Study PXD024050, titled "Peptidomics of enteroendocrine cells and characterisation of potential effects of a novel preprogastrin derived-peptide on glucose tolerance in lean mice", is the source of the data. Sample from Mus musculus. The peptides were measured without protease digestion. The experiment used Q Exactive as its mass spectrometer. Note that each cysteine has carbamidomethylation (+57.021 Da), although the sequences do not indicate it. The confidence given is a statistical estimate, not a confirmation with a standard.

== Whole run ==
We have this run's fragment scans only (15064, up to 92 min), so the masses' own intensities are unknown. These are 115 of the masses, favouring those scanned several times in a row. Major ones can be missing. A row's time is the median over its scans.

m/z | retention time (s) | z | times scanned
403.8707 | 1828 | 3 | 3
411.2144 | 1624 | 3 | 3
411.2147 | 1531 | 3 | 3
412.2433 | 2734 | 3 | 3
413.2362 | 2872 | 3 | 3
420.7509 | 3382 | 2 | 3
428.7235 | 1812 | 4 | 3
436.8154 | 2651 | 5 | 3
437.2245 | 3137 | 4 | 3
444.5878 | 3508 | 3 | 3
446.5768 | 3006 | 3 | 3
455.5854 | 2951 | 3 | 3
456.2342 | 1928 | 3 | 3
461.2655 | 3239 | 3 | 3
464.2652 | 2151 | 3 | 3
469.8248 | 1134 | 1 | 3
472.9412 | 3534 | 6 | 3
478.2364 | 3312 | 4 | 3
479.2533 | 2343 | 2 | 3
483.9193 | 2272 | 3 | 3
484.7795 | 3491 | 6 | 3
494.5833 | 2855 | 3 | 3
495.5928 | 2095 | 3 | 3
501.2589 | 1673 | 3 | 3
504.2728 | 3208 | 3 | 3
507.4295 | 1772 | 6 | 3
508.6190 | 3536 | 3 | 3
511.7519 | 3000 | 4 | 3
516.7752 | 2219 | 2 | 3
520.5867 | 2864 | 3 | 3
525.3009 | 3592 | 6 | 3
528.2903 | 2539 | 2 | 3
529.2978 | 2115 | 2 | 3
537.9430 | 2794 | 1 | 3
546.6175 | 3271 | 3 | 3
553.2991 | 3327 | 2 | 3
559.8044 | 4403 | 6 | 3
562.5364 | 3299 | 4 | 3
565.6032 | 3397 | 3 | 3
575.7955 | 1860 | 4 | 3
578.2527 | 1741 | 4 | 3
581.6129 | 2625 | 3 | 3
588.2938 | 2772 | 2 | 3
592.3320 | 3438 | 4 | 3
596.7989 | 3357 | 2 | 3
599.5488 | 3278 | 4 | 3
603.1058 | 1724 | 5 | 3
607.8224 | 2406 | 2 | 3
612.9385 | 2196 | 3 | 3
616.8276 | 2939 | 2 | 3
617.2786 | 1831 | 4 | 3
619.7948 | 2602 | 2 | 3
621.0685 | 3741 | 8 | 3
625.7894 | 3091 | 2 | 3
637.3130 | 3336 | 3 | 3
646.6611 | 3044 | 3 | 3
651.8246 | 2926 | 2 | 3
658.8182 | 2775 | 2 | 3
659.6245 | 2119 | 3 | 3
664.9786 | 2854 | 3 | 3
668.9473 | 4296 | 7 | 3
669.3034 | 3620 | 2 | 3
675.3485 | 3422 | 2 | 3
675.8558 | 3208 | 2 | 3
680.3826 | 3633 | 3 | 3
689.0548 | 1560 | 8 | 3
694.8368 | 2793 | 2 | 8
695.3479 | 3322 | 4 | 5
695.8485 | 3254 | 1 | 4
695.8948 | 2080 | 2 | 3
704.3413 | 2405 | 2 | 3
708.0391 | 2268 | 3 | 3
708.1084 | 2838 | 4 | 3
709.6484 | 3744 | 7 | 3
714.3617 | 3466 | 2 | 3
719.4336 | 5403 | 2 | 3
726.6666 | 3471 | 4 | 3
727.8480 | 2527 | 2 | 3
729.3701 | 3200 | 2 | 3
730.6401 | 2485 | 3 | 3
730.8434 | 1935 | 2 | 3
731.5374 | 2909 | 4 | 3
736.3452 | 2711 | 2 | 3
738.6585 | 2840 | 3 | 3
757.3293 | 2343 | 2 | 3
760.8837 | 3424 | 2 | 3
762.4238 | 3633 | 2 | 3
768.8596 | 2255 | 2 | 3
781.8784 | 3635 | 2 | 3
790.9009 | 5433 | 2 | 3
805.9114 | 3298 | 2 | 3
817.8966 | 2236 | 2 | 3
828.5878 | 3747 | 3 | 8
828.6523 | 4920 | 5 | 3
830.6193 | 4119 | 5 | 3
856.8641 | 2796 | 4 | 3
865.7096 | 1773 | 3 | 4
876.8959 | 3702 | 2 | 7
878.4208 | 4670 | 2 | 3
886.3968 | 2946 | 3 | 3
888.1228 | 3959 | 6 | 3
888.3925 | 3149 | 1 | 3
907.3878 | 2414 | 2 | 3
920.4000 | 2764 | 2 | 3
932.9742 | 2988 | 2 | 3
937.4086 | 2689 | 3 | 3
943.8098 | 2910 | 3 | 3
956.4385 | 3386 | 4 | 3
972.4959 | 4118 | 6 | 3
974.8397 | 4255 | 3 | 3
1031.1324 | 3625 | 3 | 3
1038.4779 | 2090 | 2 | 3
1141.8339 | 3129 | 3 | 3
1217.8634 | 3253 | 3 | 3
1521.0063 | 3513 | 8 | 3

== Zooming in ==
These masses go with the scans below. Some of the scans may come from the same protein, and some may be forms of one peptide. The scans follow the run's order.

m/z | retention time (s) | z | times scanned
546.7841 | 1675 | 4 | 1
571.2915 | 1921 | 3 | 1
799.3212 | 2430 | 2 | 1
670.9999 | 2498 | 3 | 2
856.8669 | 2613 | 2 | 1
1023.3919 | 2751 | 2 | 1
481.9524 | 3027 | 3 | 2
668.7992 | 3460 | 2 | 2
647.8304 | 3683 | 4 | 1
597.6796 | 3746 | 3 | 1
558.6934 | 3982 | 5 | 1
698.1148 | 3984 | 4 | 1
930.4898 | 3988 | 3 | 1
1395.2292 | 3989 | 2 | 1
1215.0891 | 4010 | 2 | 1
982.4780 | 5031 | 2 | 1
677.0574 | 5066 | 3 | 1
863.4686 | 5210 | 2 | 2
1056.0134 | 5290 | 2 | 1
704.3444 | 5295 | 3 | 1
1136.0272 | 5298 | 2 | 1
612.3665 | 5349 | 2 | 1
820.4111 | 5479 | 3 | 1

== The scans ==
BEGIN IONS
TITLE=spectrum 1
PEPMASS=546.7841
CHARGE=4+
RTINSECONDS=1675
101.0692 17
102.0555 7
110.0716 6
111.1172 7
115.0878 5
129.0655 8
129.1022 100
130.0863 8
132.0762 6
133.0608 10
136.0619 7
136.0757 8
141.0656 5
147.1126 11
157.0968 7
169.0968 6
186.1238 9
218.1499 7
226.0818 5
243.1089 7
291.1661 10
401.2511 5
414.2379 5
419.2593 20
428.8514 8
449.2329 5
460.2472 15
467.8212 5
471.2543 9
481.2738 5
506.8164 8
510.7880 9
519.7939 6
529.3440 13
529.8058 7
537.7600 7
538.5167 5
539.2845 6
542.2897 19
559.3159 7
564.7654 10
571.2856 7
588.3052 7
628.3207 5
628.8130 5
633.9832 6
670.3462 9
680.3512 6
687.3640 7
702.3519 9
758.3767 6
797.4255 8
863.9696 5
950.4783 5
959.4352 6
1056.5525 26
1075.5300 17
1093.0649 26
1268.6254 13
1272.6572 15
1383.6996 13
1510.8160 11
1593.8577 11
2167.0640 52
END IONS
Fragment matches: y1 +K at 147.1126, y2 +A at 218.1499, y4 +NQ at 460.2472, y5 +Q at 588.3052, y6 +N at 702.3519, y9 +GEA at 959.4352, y12 +GKK at 1272.6572, y18++ at 950.4783, y18+++ at 633.9832, b2 +KG at 186.1238, b4 +VE at 414.2379, b5 +G at 471.2543, b6 +A at 542.2897, b7 +Q at 670.3462, y1-H2O at 129.1022, y1-NH3 at 130.0863, y5-NH3 at 571.2856, y12-NH3++ at 628.3207, y13-NH3 at 1383.6996, b2-NH3 at 169.0968, imm Q at 101.0692, imm E at 102.0555
Likeliest peptide: KGVEGAQNQGKKGEANQNQAK
Conf.: 99%
Close rivals: none found
Source protein: Ribosome-binding protein 1 (Rrbp1, Q99PL5)

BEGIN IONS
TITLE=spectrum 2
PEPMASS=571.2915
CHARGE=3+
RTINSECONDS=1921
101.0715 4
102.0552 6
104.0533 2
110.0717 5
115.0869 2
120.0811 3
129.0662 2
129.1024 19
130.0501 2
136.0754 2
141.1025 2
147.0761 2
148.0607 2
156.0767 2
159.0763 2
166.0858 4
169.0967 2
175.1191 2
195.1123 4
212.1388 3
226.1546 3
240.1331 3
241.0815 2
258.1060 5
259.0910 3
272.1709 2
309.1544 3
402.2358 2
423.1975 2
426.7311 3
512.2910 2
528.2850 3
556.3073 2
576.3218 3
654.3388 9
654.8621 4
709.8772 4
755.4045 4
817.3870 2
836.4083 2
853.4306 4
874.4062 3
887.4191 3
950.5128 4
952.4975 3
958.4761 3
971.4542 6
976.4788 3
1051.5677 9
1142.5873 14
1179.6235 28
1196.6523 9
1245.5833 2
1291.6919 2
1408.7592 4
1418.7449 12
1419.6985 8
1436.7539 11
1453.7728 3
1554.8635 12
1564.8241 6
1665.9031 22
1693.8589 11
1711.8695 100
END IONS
Fragment matches: none made
Likeliest peptide: no confident match

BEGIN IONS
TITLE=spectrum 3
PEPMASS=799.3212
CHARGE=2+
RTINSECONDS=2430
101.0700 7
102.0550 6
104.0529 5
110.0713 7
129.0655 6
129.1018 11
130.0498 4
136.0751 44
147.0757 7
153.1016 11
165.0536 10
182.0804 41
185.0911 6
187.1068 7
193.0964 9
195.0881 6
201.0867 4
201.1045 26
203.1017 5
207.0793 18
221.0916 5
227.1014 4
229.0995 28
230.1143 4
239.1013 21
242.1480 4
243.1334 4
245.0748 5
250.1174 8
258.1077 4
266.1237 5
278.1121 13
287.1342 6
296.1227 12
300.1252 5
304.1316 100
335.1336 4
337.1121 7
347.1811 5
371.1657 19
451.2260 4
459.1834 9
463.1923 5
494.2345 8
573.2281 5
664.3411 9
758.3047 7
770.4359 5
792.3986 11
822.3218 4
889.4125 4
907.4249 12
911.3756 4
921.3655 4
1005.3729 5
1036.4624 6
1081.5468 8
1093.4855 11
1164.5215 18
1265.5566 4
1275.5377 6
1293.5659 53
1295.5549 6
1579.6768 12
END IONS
Fragment matches: y1 +Y at 182.0804, y2 +G at 239.1013, y3 +G at 296.1227, y4 +Y at 459.1834, y5 +N at 573.2281, y7 +GQ at 758.3047, y8 +Y at 921.3655, b3 +GQT at 287.1342, y2-H2O at 221.0916, y3-H2O at 278.1121, b8-H2O at 822.3218, internal NYG at 335.1336, internal YGQN at 463.1923, imm Q at 101.0700, imm Y at 136.0751
Likeliest peptide: GQTTDSSYGQNYGGY
Conf.: 99%
Close rivals: none found
Source protein: TAF15 RNA polymerase II, TATA box binding protein (TBP)-associated factor (Taf15, Q8BQ46)
Another precursor seems to contribute: HVQEGLQDEGAEPMG, 2+, precursor 798.85. Ions: y2 at 207.0793, y3 at 304.1316, b4 at 494.2345, b6 at 664.3411, b7 at 792.3986, b8 at 907.4249, b9 at 1036.4624, b10 at 1093.4855, b11 at 1164.5215, b12 at 1293.5659

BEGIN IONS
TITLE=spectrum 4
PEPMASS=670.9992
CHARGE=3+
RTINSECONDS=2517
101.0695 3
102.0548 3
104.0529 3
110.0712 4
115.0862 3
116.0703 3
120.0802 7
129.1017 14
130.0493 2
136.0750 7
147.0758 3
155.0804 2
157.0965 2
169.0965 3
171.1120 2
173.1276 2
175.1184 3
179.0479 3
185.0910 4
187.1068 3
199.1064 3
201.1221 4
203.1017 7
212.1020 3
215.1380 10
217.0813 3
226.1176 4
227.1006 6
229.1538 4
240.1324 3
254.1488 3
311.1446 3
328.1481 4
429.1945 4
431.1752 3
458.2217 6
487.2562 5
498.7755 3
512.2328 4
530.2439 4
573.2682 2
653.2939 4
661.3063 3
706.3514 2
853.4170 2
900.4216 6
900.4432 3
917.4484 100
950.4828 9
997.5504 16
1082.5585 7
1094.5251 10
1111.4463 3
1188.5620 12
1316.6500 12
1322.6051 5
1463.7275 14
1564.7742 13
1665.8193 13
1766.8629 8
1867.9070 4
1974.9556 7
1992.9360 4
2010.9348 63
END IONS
Fragment matches: y1 +R at 175.1184, y6 at 706.3514, y8 +PN at 917.4484, y11 +GVD at 1188.5620, y12 +K at 1316.6500, y13 +F at 1463.7275, y14 +T at 1564.7742, y15 +T at 1665.8193, y16 +T at 1766.8629, y17 +T at 1867.9070, b10 at 1094.5251, y8-NH3 at 900.4216, b2-H2O at 227.1006, b3-H2O at 328.1481, b4-H2O at 429.1945, b5-H2O at 530.2439, a1 at 116.0703, internal GV-CO at 129.1017, internal GV at 157.0965, internal TT-H2O at 185.0910, internal TT at 203.1017, internal PN at 212.1020, imm F at 120.0802
Likeliest peptide: [Acetyl]-TTTTTFKGVDPNSRNSSR
Conf.: 99%
Close rivals: none found
Source protein: Jupiter microtubule associated homolog 1 (Jpt1, P97825)

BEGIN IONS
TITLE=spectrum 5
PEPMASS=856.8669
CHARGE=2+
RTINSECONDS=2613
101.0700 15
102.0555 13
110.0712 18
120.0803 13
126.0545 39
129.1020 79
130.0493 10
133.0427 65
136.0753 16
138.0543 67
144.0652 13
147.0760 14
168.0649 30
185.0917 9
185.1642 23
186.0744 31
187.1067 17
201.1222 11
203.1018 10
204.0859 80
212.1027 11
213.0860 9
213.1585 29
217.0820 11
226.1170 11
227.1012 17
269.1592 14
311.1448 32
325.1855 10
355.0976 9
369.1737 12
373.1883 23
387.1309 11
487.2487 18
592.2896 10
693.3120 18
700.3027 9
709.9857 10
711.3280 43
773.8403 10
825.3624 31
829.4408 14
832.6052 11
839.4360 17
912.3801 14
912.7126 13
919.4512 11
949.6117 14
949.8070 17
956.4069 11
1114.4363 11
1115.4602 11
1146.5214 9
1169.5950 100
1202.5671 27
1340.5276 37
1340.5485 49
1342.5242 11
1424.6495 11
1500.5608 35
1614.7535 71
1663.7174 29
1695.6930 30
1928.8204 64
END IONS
Fragment matches: y2 +LH at 269.1592, y6 at 711.3280, y7 +N at 825.3624, y9 +CE at 1114.4363, y11 +PE at 1340.5485, y12 +C at 1500.5608, b2 +VL at 213.1585, b3 +C at 373.1883, y6-H2O at 693.3120, a2 at 185.1642, imm E at 102.0555, imm H at 110.0712, imm C(cam) at 133.0427
Likeliest peptide: VLCPECENPETDLH
Conf.: 90%
Close rivals: none found
Source protein: Eukaryotic translation initiation factor 5 (Eif5, P59325)

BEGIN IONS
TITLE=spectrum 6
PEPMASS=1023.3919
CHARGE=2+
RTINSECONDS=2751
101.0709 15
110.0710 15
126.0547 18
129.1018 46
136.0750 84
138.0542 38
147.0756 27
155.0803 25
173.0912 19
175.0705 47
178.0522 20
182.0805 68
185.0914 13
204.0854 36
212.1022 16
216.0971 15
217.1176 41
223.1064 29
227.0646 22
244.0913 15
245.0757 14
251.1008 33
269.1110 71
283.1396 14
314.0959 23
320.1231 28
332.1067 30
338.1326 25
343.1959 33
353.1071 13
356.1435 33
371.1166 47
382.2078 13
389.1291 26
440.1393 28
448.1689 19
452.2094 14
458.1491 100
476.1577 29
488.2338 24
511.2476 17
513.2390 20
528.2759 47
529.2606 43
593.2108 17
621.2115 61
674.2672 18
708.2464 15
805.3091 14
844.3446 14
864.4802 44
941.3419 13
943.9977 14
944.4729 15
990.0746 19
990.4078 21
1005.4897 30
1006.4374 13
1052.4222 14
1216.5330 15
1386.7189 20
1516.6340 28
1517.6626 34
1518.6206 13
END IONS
Fragment matches: y1 +Y at 182.0805, y2 +S at 269.1110, y3 +S at 356.1435, b2 +[Acetyl]-SD at 245.0757, b3 +S at 332.1067, b4 +G at 389.1291, b5 +S at 476.1577, b9 at 941.3419, y2-H2O at 251.1008, y3-H2O at 338.1326, y7-H2O at 844.3446, b2-H2O at 227.0646, b3-H2O at 314.0959, b4-H2O at 371.1166, b5-H2O at 458.1491, b6-H2O at 621.2115, b7-H2O at 708.2464, internal GGE at 244.0913, imm Q at 101.0709, imm Y at 136.0750
Likeliest peptide: [Acetyl]-SDSGSYSQSGGEQQSYSSY
Conf.: 90%
Close rivals: none found
Source protein: TAF15 RNA polymerase II, TATA box binding protein (TBP)-associated factor (Taf15, Q8BQ46)

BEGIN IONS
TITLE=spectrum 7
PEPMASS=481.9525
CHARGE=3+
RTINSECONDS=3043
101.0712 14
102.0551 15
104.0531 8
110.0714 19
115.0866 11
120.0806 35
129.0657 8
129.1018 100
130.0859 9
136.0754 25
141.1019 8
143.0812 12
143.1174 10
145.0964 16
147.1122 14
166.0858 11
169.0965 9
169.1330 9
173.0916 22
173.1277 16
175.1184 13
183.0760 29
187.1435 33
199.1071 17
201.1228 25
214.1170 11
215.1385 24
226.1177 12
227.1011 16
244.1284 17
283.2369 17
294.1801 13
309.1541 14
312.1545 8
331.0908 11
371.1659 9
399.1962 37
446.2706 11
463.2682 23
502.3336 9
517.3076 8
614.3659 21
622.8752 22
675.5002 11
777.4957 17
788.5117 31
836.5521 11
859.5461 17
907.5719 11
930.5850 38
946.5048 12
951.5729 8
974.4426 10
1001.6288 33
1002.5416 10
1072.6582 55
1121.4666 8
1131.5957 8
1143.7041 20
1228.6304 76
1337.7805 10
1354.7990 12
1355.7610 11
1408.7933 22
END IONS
Fragment matches: y1 +F at 166.0858, y2 +K at 294.1801, y6 at 788.5117, y7 +A at 859.5461, y8 +A at 930.5850, y9 +A at 1001.6288, y10 +A at 1072.6582, y11 +A at 1143.7041, y12++ +T at 622.8752, y12-NH3++ at 614.3659, y13-H2O at 1354.7990, b2-NH3 at 183.0760, internal AAA at 214.1170, internal TAA-H2O at 226.1177, internal TAA at 244.1284, imm Q at 101.0712, imm F at 120.0806
Likeliest peptide: AQTAAAAAPRIKKF
Conf.: 99%
Close rivals: none found
Source protein: Succinate dehydrogenase [ubiquinone] iron-sulfur subunit, mitochondrial (Sdhb, Q9CQA3)

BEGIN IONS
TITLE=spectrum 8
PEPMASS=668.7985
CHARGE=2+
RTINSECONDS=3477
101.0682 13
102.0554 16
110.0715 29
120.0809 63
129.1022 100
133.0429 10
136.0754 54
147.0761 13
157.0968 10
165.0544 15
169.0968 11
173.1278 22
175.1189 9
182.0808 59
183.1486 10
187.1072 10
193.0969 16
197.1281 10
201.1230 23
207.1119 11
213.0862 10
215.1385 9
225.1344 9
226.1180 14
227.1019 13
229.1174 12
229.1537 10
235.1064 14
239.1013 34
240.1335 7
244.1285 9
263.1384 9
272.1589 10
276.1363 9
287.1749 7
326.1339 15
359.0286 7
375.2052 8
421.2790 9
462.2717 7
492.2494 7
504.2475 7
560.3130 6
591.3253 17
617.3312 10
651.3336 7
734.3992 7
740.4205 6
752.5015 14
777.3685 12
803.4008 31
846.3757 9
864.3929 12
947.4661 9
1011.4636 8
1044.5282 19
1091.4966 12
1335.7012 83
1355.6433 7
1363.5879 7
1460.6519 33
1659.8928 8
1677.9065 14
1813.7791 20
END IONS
Fragment matches: y1 +Y at 182.0808, y2 +G at 239.1013, y3 +S at 326.1339, b2 +M[Oxidation]K at 276.1363, b3 +V at 375.2052, b4 +E at 504.2475, b5 +L at 617.3312, b6 +C at 777.3685, b7 +S at 864.3929, b8 +F at 1011.4636, b7-H2O at 846.3757, b8-CH4SO at 947.4661, imm E at 102.0554, imm F at 120.0809, imm C(cam) at 133.0429, imm Y at 136.0754
Likeliest peptide: M[Oxidation]KVELCSFSGY
Conf.: 99%
Close rivals: none found
Source protein: Large ribosomal subunit protein eL24 (Rpl24, Q8BP67)

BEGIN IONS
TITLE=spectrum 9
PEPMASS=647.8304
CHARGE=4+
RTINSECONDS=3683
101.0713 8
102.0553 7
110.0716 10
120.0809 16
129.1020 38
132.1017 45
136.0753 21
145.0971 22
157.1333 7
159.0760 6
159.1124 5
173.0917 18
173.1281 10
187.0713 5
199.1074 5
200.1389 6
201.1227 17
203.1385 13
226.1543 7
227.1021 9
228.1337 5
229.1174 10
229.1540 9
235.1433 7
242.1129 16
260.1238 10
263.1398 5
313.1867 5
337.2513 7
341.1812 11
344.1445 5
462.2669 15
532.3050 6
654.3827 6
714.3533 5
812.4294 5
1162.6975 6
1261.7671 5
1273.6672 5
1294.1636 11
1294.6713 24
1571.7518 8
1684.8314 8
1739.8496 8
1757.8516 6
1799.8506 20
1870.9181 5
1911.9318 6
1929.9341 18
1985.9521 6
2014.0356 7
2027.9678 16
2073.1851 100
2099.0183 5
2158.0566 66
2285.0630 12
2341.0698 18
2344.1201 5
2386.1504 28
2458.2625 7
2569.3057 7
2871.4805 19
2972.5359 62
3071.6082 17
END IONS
Fragment matches: y1 +I at 132.1017, y2 +A at 203.1385, b2 +TA at 173.0917, b3 +S at 260.1238, b18 at 1929.9341, b20 +ID at 2158.0566, b22 +ID at 2386.1504, b3-H2O at 242.1129, b4-H2O at 341.1812, b18-H2O at 1911.9318, a2 at 145.0971, internal DDI at 344.1445, internal PKVETV at 654.3827, imm E at 102.0553
Likeliest peptide: TASVPKVETVKSDNKDDDIDIDAI
Conf.: 90%
Close rivals: none found
Source protein: Eukaryotic translation initiation factor 5 (Eif5, P59325)

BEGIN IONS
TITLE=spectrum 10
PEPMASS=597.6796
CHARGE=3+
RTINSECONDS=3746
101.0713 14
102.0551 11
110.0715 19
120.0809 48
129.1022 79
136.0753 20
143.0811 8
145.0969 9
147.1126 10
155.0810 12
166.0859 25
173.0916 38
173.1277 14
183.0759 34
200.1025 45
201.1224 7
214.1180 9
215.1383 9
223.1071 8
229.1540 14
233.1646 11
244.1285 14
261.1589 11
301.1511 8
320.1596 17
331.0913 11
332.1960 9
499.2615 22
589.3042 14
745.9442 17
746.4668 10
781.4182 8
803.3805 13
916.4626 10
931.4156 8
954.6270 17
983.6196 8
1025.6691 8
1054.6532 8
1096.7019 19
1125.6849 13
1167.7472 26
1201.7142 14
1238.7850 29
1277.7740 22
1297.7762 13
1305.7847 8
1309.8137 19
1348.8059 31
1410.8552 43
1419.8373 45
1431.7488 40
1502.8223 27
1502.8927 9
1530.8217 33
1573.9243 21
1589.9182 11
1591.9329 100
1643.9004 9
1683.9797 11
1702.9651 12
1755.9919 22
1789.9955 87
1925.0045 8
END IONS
Against scan 7, this peptide measures about 347.18 Da heavier. Moved by the same mass: scan 7's y8 to 1277.7740 (y11 here), y9 to 1348.8059 (y12 here), y10 to 1419.8373 (y13 here).
Fragment matches: y11 at 1277.7740, y12 +A at 1348.8059, y13 +A at 1419.8373, y14++ +A at 745.9442, y15 +T at 1591.9329, b2 +AQ at 200.1025, b3 +T at 301.1511, y15-H2O at 1573.9243, y16-NH3 at 1702.9651, b2-NH3 at 183.0759, internal AAA at 214.1180, internal TAA at 244.1285, internal FAI at 332.1960, imm Q at 101.0713, imm F at 120.0809, imm Y at 136.0753
Likeliest peptide: AQTAAAAAPRIKKFAIY
Conf.: 90%
Close rivals: none found
Source protein: Succinate dehydrogenase [ubiquinone] iron-sulfur subunit, mitochondrial (Sdhb, Q9CQA3)

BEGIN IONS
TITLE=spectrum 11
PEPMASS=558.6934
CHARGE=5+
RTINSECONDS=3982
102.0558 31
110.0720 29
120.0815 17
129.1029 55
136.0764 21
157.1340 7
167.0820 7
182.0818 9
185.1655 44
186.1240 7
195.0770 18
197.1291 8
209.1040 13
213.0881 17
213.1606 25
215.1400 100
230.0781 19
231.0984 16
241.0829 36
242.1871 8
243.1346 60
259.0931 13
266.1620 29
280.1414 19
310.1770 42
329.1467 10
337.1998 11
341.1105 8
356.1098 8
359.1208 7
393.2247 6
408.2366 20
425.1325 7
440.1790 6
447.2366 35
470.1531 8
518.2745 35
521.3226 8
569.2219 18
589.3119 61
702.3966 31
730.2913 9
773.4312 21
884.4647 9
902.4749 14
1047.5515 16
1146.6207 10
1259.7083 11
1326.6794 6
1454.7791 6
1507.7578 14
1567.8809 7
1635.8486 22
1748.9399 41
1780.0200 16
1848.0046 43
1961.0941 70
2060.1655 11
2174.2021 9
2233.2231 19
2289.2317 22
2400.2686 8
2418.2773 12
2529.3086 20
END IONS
Fragment matches: y1 +Y at 182.0818, y2 +K at 310.1770, y3 +H at 447.2366, y4 +A at 518.2745, y5 +A at 589.3119, y6 +L at 702.3966, y7 +A at 773.4312, y8 +E at 902.4749, y13 at 1507.7578, y14 +K at 1635.8486, y15 +L at 1748.9399, y16 +V at 1848.0046, y17 +L at 1961.0941, y18 +V at 2060.1655, y19 +N at 2174.2021, y20 +D at 2289.2317, y21 +E at 2418.2773, b2 +LE at 243.1346, b6 at 730.2913, y8-H2O at 884.4647, y21-H2O at 2400.2686, y22-H2O at 2529.3086, a2 at 215.1400, internal VL-CO at 185.1655, internal AH at 209.1040, internal VL at 213.1606, internal DN at 230.0781, internal EE-CO at 231.0984, internal EE-H2O at 241.0829, internal LK at 242.1871, internal EE at 259.0931, internal HK at 266.1620, internal AAH at 280.1414, internal DNV at 329.1467, internal AHK at 337.1998, internal EDN-H2O at 341.1105, internal EDN at 359.1208, internal LAAH at 393.2247, internal AAHK at 408.2366, imm E at 102.0558, imm H at 110.0720, imm F at 120.0815, imm Y at 136.0764
Likeliest peptide: LEEEDNVLVLKKSNFEEALAAHKY
Conf.: 99%
Close rivals: none found
Source protein: Protein disulfide-isomerase (P4hb, P09103)

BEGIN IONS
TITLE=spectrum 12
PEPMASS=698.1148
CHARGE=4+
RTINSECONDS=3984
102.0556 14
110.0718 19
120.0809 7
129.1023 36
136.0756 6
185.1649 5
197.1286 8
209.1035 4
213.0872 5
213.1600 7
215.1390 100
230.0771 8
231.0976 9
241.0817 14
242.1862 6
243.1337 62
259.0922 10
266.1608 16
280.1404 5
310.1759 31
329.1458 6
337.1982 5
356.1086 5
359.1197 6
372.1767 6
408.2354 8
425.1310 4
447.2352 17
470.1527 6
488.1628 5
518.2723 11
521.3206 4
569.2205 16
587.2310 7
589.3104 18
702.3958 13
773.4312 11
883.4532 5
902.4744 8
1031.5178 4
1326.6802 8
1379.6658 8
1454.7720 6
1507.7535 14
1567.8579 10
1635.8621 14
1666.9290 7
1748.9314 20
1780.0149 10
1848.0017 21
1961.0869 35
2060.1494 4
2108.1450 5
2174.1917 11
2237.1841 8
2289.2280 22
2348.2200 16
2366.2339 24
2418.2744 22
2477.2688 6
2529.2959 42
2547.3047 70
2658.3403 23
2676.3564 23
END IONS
The same neutral mass as scan 11, in a different charge state and at about the same time. Shared peaks include that scan's y14, y15, y16, y17, y18, y19, y20 and y21.
Fragment matches: y2 +KY at 310.1759, y3 +H at 447.2352, y4 +A at 518.2723, y5 +A at 589.3104, y6 +L at 702.3958, y7 +A at 773.4312, y8 +E at 902.4744, y9 +E at 1031.5178, y12 +SNF at 1379.6658, y13 +K at 1507.7535, y14 +K at 1635.8621, y15 +L at 1748.9314, y16 +V at 1848.0017, y17 +L at 1961.0869, y18 +V at 2060.1494, y19 +N at 2174.1917, y20 +D at 2289.2280, y21 +E at 2418.2744, y22 +E at 2547.3047, y23 +E at 2676.3564, b2 +LE at 243.1337, b3 +E at 372.1767, y22-H2O at 2529.2959, y23-H2O at 2658.3403, a2 at 215.1390, internal VL-CO at 185.1649, internal AH at 209.1035, internal VL at 213.1600, internal DN at 230.0771, internal EE-CO at 231.0976, internal EE-H2O at 241.0817, internal LK at 242.1862, internal EE at 259.0922, internal HK at 266.1608, internal AAH at 280.1404, internal DNV at 329.1458, internal AHK at 337.1982, internal EDN at 359.1197, internal AAHK at 408.2354, internal EEDN at 488.1628, imm E at 102.0556, imm H at 110.0718, imm F at 120.0809, imm Y at 136.0756
Likeliest peptide: LEEEDNVLVLKKSNFEEALAAHKY
Conf.: 99%
Close rivals: none found
Source protein: Protein disulfide-isomerase (P4hb, P09103)

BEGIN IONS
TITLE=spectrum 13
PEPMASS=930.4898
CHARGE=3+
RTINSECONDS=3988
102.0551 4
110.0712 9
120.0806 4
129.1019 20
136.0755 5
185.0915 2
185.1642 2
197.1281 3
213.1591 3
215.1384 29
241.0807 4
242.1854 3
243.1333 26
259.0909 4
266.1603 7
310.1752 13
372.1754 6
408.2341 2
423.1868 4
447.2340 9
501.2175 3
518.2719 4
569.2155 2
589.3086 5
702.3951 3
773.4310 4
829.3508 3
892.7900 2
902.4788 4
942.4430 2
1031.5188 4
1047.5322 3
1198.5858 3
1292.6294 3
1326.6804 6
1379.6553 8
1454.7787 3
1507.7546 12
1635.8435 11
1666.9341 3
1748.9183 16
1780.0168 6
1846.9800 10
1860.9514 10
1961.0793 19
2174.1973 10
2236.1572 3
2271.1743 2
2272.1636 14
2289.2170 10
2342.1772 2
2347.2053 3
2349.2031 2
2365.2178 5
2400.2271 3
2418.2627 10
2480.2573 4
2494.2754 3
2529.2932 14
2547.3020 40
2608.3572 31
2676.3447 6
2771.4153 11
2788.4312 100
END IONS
The same neutral mass as scan 11, at another charge and at about the same time. Recurring here: that scan's y8, y13, y14, y15, y17, y19, y20 and y21.
Fragment matches: y2 +KY at 310.1752, y3 +H at 447.2340, y4 +A at 518.2719, y5 +A at 589.3086, y6 +L at 702.3951, y7 +A at 773.4310, y8 +E at 902.4788, y9 +E at 1031.5188, y11 +NF at 1292.6294, y12 +S at 1379.6553, y13 +K at 1507.7546, y14 +K at 1635.8435, y15 +L at 1748.9183, y17 +LV at 1961.0793, y19 +NV at 2174.1973, y20 +D at 2289.2170, y21 +E at 2418.2627, y22 +E at 2547.3020, y23 +E at 2676.3447, y23+++ at 892.7900, b2 +LE at 243.1333, b3 +E at 372.1754, b4 +E at 501.2175, b7 +DNV at 829.3508, b8 +L at 942.4430, b20 at 2272.1636, b22 +AH at 2480.2573, b23 +K at 2608.3572, y22-H2O at 2529.2932, a2 at 215.1384, internal VL-CO at 185.1642, internal VL at 213.1591, internal EE-H2O at 241.0807, internal LK at 242.1854, internal EE at 259.0909, internal HK at 266.1603, internal AAHK at 408.2341, imm E at 102.0551, imm H at 110.0712, imm F at 120.0806, imm Y at 136.0755
Likeliest peptide: LEEEDNVLVLKKSNFEEALAAHKY
Conf.: 90%
Close rivals: none found
Source protein: Protein disulfide-isomerase (P4hb, P09103)

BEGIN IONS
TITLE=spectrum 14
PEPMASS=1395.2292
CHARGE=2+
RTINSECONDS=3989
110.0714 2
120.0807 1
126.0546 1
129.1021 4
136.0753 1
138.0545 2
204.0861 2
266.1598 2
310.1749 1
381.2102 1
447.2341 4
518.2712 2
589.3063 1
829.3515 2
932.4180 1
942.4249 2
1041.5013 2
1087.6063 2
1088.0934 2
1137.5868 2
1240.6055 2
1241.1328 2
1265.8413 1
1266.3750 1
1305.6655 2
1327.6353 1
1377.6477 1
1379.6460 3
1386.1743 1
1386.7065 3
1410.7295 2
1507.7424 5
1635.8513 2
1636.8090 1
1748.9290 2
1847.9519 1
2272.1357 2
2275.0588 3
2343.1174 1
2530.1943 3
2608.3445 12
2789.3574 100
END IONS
Same neutral mass as scan 13, at another charge and at about the same time. Recurring here: that scan's y2, y3, y4, y5, y12, y13, y14 and y15.
Fragment matches: y2 +KY at 310.1749, y3 +H at 447.2341, y4 +A at 518.2712, y5 +A at 589.3063, y12 at 1379.6460, y13 +K at 1507.7424, y14 +K at 1635.8513, y15 +L at 1748.9290, y19++ at 1087.6063, b7 at 829.3515, b8 +L at 942.4249, b9 +V at 1041.5013, b20 at 2272.1357, b22++ +AH at 1240.6055, b23 +K at 2608.3445, prec-NH3++ at 1386.7065, imm H at 110.0714, imm F at 120.0807, imm Y at 136.0753
Likeliest peptide: LEEEDNVLVLKKSNFEEALAAHKY
Conf.: 90%
Close rivals: none found
Source protein: Protein disulfide-isomerase (P4hb, P09103)

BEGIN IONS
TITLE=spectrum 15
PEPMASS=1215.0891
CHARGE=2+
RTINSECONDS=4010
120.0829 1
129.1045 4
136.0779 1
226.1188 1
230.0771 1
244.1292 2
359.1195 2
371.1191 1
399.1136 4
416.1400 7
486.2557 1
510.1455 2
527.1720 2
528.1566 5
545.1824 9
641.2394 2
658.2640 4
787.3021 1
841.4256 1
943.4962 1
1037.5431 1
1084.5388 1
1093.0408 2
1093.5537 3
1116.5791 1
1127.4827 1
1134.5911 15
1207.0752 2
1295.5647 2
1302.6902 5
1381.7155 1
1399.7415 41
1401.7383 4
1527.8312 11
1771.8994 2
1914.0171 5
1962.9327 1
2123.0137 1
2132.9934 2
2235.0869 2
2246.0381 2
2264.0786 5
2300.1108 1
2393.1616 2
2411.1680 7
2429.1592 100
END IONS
Fragment matches: y7 at 841.4256, y9 +PV at 1037.5431, y10 +P at 1134.5911, y12 +PA at 1302.6902, y13 +P at 1399.7415, y14 +K at 1527.8312, y16 +ED at 1771.8994, y20++ at 1093.0408, y21 +D at 2300.1108, b3 +[Acetyl]-SDN at 359.1195, b4 +G at 416.1400, b5 +E at 545.1824, b6 +L at 658.2640, b7 +E at 787.3021, b10 +DKP at 1127.4827, b12 +PA at 1295.5647, b18 at 1962.9327, b21 +STI at 2264.0786, y10-H2O at 1116.5791, y13-H2O at 1381.7155, y20-NH3++ at 1084.5388, b4-NH3 at 399.1136, b5-H2O at 527.1720, b5-NH3 at 528.1566, b6-NH3 at 641.2394, b20-H2O at 2132.9934, b21-H2O at 2246.0381, prec at 2429.1592, internal DN at 230.0771, internal DK at 244.1292, internal LEDK at 486.2557, imm F at 120.0829
Likeliest peptide: [Acetyl]-SDNGELEDKPPAPPVRMSSTIF
Conf.: 99%
Close rivals: none found
Source protein: Serine/threonine-protein kinase PAK 2 (Pak2, Q8CIN4)

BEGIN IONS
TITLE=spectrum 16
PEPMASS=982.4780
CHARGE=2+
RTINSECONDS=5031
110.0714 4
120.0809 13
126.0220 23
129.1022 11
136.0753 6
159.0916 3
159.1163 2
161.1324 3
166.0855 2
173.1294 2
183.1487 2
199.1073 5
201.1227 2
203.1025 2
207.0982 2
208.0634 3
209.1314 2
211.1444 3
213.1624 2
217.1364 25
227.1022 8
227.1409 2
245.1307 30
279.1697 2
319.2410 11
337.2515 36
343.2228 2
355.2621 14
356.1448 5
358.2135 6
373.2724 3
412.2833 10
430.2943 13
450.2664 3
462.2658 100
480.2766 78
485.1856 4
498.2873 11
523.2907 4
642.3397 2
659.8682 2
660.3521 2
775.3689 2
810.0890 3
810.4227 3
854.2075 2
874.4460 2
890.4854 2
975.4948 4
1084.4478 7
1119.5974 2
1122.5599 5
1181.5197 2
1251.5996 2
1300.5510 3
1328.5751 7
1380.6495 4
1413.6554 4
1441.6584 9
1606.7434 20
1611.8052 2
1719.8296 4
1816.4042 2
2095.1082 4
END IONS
Fragment matches: y1 +F at 166.0855, y2 +I at 279.1697, y4 +PF at 523.2907, y5 +H at 660.3521, y6 +D at 775.3689, y7 +V at 874.4460, y8 +T at 975.4948, y9 +F at 1122.5599, y10 +E at 1251.5996, y11 +E at 1380.6495, y13 +PE at 1606.7434, y14 +L at 1719.8296, b2 +ML at 245.1307, b3 +L at 358.2135, b12 at 1441.6584, a2 at 217.1364, internal PEE at 356.1448, internal PEEE at 485.1856, imm H at 110.0714, imm F at 120.0809
Likeliest peptide: MLLPEEEFTVDHPFIF
Conf.: 99%
Close rivals: none found
Source protein: Leukocyte elastase inhibitor A (Serpinb1a, Q9D154)

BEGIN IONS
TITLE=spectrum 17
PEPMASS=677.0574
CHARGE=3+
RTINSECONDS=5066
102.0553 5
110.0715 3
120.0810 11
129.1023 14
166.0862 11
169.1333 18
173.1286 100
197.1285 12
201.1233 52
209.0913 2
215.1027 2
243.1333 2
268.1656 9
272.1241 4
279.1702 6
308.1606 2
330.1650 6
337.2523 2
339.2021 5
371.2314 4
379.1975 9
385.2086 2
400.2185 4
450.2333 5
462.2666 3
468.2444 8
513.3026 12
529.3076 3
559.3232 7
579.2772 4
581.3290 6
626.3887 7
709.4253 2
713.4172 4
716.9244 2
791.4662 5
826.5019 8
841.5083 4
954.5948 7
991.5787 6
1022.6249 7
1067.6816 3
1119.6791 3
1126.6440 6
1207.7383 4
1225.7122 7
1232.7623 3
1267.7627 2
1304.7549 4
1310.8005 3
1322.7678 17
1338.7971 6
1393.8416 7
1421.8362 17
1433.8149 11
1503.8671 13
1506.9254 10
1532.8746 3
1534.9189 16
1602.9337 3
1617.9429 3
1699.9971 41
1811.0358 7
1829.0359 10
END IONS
Fragment matches: y1 +F at 166.0862, y2 +L at 279.1702, y7 at 791.4662, y9 +SL at 991.5787, y10 +K at 1119.6791, y11 +L at 1232.7623, y13++ +AE at 716.9244, y14 +A at 1503.8671, y15 +V at 1602.9337, y16 +P at 1699.9971, y17 +E at 1829.0359, b2 +SL at 201.1233, b3 +E at 330.1650, y17-H2O at 1811.0358, a2 at 173.1286, internal PV-CO at 169.1333, internal PV at 197.1285, internal DV at 215.1027, internal LE at 243.1333, internal PVA at 268.1656, internal AAE at 272.1241, internal PVAA at 339.2021, internal ELK at 371.2314, internal AAEL at 385.2086, internal GKDV at 400.2185, internal PVAAE at 468.2444, internal PVAAEL at 581.3290, imm E at 102.0553, imm F at 120.0810
Likeliest peptide: SLEPVAAELKSLLGKDVLF
Conf.: 99%
Close rivals: none found
Source protein: Phosphoglycerate kinase 1 (Pgk1, P09411)

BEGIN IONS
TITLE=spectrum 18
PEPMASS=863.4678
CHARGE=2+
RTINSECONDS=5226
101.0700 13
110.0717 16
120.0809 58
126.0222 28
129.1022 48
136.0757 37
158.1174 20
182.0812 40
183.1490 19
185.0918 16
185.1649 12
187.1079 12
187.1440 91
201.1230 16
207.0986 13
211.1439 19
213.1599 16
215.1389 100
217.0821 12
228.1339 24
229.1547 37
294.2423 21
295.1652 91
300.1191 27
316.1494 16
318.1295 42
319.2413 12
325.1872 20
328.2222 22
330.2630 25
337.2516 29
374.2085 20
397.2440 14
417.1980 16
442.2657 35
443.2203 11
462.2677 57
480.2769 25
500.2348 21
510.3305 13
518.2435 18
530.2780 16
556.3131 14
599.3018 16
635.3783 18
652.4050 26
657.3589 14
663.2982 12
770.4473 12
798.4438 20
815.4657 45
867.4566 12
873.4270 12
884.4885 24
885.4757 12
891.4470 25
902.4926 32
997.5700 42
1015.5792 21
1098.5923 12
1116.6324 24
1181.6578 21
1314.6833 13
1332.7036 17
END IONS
Fragment matches: y1 +Y at 182.0812, y2 +L at 295.1652, b2 +TI at 215.1389, b3 +L at 328.2222, b4 +N at 442.2657, b6 +PI at 652.4050, b7 +Y at 815.4657, b8 +S at 902.4926, b9 +I at 1015.5792, b10 +T at 1116.6324, b12 +TD at 1332.7036, b6-NH3 at 635.3783, b7-NH3 at 798.4438, b8-H2O at 884.4885, b8-NH3 at 885.4757, b9-H2O at 997.5700, b12-H2O at 1314.6833, a2 at 187.1440, internal PI-CO at 183.1490, internal VL-CO at 185.1649, internal SI at 201.1230, internal PI at 211.1439, internal VL at 213.1599, internal TD at 217.0821, internal LN at 228.1339, internal TTD-H2O at 300.1191, internal TDV at 316.1494, internal TTD at 318.1295, internal LNP at 325.1872, internal PIY at 374.2085, internal TTDV at 417.1980, imm Y at 136.0757
Likeliest peptide: TILNPIYSITTDVLY
Conf.: 99%
Close rivals: none found
Source protein: Heterogeneous nuclear ribonucleoprotein L (Hnrnpl, Q8R081)

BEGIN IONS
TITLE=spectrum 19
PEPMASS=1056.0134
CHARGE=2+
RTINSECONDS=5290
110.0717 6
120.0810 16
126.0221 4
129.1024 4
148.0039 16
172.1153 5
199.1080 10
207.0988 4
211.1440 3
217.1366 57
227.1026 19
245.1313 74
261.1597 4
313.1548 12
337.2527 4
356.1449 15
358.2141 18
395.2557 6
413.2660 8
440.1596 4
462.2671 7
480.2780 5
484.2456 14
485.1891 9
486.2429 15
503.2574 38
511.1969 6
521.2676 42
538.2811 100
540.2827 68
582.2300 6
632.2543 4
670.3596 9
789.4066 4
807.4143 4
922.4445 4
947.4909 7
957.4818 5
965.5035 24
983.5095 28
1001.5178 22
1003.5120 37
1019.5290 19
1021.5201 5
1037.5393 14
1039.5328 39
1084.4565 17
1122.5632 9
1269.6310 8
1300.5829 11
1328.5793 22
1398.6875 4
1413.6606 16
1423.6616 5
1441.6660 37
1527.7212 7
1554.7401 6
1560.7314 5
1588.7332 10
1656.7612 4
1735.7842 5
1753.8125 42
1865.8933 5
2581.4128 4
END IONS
Relative to scan 16, this peptide measures about 147.07 Da heavier. The peaks in common include scan 16's b2, b3 and b12. Moved by the same mass: scan 16's y1 to 313.1548 (y2 here), y4 to 670.3596 (y5 here), y5 to 807.4143 (y6 here), y6 to 922.4445 (y7 here), y7 to 1021.5201 (y8 here).
Fragment matches: y2 +FF at 313.1548, y5 +PFI at 670.3596, y6 +H at 807.4143, y7 +D at 922.4445, y8 +V at 1021.5201, y9 +T at 1122.5632, y10 +F at 1269.6310, y11 +E at 1398.6875, y12 +E at 1527.7212, y13 +E at 1656.7612, y14 +P at 1753.8125, b2 +ML at 245.1313, b3 +L at 358.2141, b12 at 1441.6660, y8-H2O at 1003.5120, y14-H2O at 1735.7842, b12-H2O at 1423.6616, a2 at 217.1366, internal PEE at 356.1449, internal PEEE at 485.1891, internal PEEEF at 632.2543, imm H at 110.0717, imm F at 120.0810
Likeliest peptide: MLLPEEEFTVDHPFIFF
Conf.: 99%
Close rivals: none found
Source protein: Leukocyte elastase inhibitor A (Serpinb1a, Q9D154)

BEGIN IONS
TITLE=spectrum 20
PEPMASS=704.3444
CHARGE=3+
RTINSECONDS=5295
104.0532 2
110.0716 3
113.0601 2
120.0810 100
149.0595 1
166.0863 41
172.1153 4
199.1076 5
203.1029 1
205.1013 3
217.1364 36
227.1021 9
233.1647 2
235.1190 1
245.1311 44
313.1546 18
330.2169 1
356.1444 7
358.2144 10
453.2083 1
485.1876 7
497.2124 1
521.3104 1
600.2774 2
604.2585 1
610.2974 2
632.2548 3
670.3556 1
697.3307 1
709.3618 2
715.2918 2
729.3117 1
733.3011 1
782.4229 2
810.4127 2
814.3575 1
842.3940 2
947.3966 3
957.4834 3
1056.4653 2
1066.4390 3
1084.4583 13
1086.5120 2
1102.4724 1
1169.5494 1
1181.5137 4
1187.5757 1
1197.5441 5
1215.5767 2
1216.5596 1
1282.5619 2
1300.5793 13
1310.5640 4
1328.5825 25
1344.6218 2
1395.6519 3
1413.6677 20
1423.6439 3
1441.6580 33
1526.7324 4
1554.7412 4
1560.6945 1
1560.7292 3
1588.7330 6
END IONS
Same neutral mass as scan 19, at another charge and at about the same time. Recurring here: that scan's b2, b3, b12, y2 and y5.
Fragment matches: y1 +F at 166.0863, y2 +F at 313.1546, y5 +PFI at 670.3556, b2 +ML at 245.1311, b3 +L at 358.2144, b7 at 842.3940, b12 at 1441.6580, b12-H2O at 1423.6439, a2 at 217.1364, a3 at 330.2169, a12 at 1413.6677, internal PE-CO at 199.1076, internal PE at 227.1021, internal HP at 235.1190, internal PEE at 356.1444, internal TVDH at 453.2083, internal PEEE at 485.1876, internal DHPF at 497.2124, internal PEEEF at 632.2548, internal PEEEFT at 733.3011, imm M at 104.0532, imm H at 110.0716, imm F at 120.0810
Likeliest peptide: MLLPEEEFTVDHPFIFF
Conf.: 90%
Close rivals: none found
Source protein: Leukocyte elastase inhibitor A (Serpinb1a, Q9D154)

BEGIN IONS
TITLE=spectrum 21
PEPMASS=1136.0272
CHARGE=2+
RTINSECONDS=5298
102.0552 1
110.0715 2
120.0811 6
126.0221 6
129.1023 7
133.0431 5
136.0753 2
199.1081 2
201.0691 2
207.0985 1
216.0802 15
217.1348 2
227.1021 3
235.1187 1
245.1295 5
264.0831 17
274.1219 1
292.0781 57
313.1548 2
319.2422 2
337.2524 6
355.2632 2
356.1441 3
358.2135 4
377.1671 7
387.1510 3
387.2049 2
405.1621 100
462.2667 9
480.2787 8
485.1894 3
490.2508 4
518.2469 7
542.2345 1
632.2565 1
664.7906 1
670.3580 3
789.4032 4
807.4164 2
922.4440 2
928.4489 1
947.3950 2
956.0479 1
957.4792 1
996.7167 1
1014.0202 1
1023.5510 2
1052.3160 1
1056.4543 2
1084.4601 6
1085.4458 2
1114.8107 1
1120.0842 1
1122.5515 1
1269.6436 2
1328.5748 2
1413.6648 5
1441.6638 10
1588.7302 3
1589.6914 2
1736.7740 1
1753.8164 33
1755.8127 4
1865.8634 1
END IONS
Against scan 19, the neutral mass is about 160.03 Da heavier. The peaks in common include scan 19's y2, y5, y6, y7, y9, y10 and y14. Shifted by that mass: that scan's b2 to 405.1621 (b3 here), b3 to 518.2469 (b4 here).
Fragment matches: y2 +FF at 313.1548, y5 +PFI at 670.3580, y6 +H at 807.4164, y7 +D at 922.4440, y9 +TV at 1122.5515, y10 +F at 1269.6436, y14 at 1753.8164, b2 +CM at 292.0781, b3 +L at 405.1621, b4 +L at 518.2469, b3-H2O at 387.1510, a1 at 133.0431, a2 at 264.0831, a3 at 377.1671, a4 at 490.2508, internal PE-CO at 199.1081, internal ML-CO at 217.1348, internal PE at 227.1021, internal HP at 235.1187, internal ML at 245.1295, internal PEE at 356.1441, internal MLL at 358.2135, internal PEEE at 485.1894, internal PEEEF at 632.2565, imm E at 102.0552, imm H at 110.0715, imm F at 120.0811
Likeliest peptide: CMLLPEEEFTVDHPFIFF
Conf.: 99%
Close rivals: none found
Source protein: Leukocyte elastase inhibitor A (Serpinb1a, Q9D154)

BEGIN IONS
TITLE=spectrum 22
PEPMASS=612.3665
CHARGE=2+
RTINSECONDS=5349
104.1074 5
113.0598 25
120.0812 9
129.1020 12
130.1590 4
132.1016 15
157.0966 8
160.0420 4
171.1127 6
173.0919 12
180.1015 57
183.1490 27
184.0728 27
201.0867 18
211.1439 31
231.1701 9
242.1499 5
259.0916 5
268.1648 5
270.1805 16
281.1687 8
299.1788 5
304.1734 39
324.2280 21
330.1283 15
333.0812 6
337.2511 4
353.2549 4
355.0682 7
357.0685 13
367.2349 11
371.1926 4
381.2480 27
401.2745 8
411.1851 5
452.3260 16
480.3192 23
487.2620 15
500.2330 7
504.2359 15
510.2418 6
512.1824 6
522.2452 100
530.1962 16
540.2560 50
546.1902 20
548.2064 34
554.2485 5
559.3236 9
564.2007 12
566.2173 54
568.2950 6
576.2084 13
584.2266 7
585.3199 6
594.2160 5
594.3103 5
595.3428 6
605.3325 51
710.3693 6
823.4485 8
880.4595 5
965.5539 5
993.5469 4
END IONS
Fragment matches: y1 +L at 132.1016, y2 +V at 231.1701, y4 +LG at 401.2745, b2 +AE at 201.0867, b3 +E at 330.1283, b5 +LG at 500.2330, b7 +LP at 710.3693, b8 +I at 823.4485, b10 +LG at 993.5469, y3-H2O at 270.1805, a2 at 173.0919
Likeliest peptide: AEELGLPILGVL
Conf.: 90%
Close rivals: none found
Source protein: 3-ketoacyl-CoA thiolase A, peroxisomal (Acaa1a, Q921H8) (or a close relative)

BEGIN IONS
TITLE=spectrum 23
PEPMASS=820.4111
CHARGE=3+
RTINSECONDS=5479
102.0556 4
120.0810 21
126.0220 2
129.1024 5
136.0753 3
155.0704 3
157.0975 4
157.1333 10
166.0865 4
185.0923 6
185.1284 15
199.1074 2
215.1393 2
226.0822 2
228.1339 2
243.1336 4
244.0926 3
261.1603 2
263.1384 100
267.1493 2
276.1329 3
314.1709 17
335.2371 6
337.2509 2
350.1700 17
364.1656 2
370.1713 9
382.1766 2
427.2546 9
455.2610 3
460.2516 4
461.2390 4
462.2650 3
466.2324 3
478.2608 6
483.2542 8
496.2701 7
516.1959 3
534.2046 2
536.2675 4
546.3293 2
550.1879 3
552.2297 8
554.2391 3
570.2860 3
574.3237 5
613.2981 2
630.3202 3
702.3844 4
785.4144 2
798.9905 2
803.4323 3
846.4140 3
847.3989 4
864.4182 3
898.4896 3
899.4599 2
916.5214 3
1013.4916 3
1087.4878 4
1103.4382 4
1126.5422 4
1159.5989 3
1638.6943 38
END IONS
Fragment matches: y1 +F at 166.0865, y2 +P at 263.1384, y3 +S at 350.1700, y10 at 1126.5422, b2 +AL at 185.1284, b3 +E at 314.1709, b4 +L at 427.2546, b5 +F at 574.3237, b6 +Q at 702.3844, b7 +T at 803.4323, b8 +L at 916.5214, b10 +NE at 1159.5989, b7-H2O at 785.4144, a2 at 157.1333, a5 at 546.3293, internal SP-CO at 157.0975, internal SP at 185.0923, internal PT at 199.1074, internal TL at 215.1393, internal NE-H2O at 226.0822, internal LN at 228.1339, internal LE at 243.1336, internal NE at 244.0926, internal LF at 261.1603, internal FQ at 276.1329, internal FFS-H2O at 364.1656, internal PTGN at 370.1713, internal FFS at 382.1766, internal PTGNI at 483.2542, internal PTGNIF at 630.3202, imm E at 102.0556, imm F at 120.0810
Likeliest peptide: ALELFQTLNESSPTGNIFFSPF
Conf.: 99%
Close rivals: none found
Source protein: Leukocyte elastase inhibitor A (Serpinb1a, Q9D154)

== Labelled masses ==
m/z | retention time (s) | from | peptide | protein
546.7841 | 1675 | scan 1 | KGVEGAQNQGKKGEANQNQAK | Rrbp1
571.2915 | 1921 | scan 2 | unassigned | -
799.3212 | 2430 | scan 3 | GQTTDSSYGQNYGGY | Taf15
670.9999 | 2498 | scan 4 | [Acetyl]-TTTTTFKGVDPNSRNSSR | Jpt1
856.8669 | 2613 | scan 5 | VLCPECENPETDLH | Eif5
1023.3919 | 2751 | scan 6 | [Acetyl]-SDSGSYSQSGGEQQSYSSY | Taf15
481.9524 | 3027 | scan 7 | AQTAAAAAPRIKKF | Sdhb
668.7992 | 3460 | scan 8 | M[Oxidation]KVELCSFSGY | Rpl24
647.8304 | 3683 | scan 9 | TASVPKVETVKSDNKDDDIDIDAI | Eif5
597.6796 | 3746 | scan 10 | AQTAAAAAPRIKKFAIY | Sdhb
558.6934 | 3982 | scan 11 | LEEEDNVLVLKKSNFEEALAAHKY | P4hb
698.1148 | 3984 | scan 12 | LEEEDNVLVLKKSNFEEALAAHKY | P4hb
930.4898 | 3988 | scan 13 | LEEEDNVLVLKKSNFEEALAAHKY | P4hb
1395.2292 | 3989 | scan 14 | LEEEDNVLVLKKSNFEEALAAHKY | P4hb
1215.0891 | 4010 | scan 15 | [Acetyl]-SDNGELEDKPPAPPVRMSSTIF | Pak2
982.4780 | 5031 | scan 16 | MLLPEEEFTVDHPFIF | Serpinb1a
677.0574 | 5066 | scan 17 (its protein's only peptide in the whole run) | SLEPVAAELKSLLGKDVLF | Pgk1 (rests on one peptide)
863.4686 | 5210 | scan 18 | TILNPIYSITTDVLY | Hnrnpl
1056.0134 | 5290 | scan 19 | MLLPEEEFTVDHPFIFF | Serpinb1a
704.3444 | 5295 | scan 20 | MLLPEEEFTVDHPFIFF | Serpinb1a
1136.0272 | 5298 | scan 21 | CMLLPEEEFTVDHPFIFF | Serpinb1a
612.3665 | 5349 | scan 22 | AEELGLPILGVL | Acaa1a (or a close relative)
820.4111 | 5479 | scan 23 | ALELFQTLNESSPTGNIFFSPF | Serpinb1a

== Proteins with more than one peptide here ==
- Scans 3 and 6: 2 peptides of TAF15 RNA polymerase II, TATA box binding protein (TBP)-associated factor (Taf15, Q8BQ46). These scans cover residues 2-20 and 39-53 of its 557 residues.
- Scans 5 and 9: 2 peptides of Eukaryotic translation initiation factor 5 (Eif5, P59325). These scans cover residues 97-110 and 406-429 of its 429 residues.
- Scans 7 and 10: 2 peptides of Succinate dehydrogenase [ubiquinone] iron-sulfur subunit, mitochondrial (Sdhb, Q9CQA3). These scans cover residues 31-47 of its 282 residues.
- Scans 16, 19, 20, 21 and 23: 4 peptides of Leukocyte elastase inhibitor A (Serpinb1a, Q9D154). These scans cover residues 12-33 and 344-361 of its 379 residues.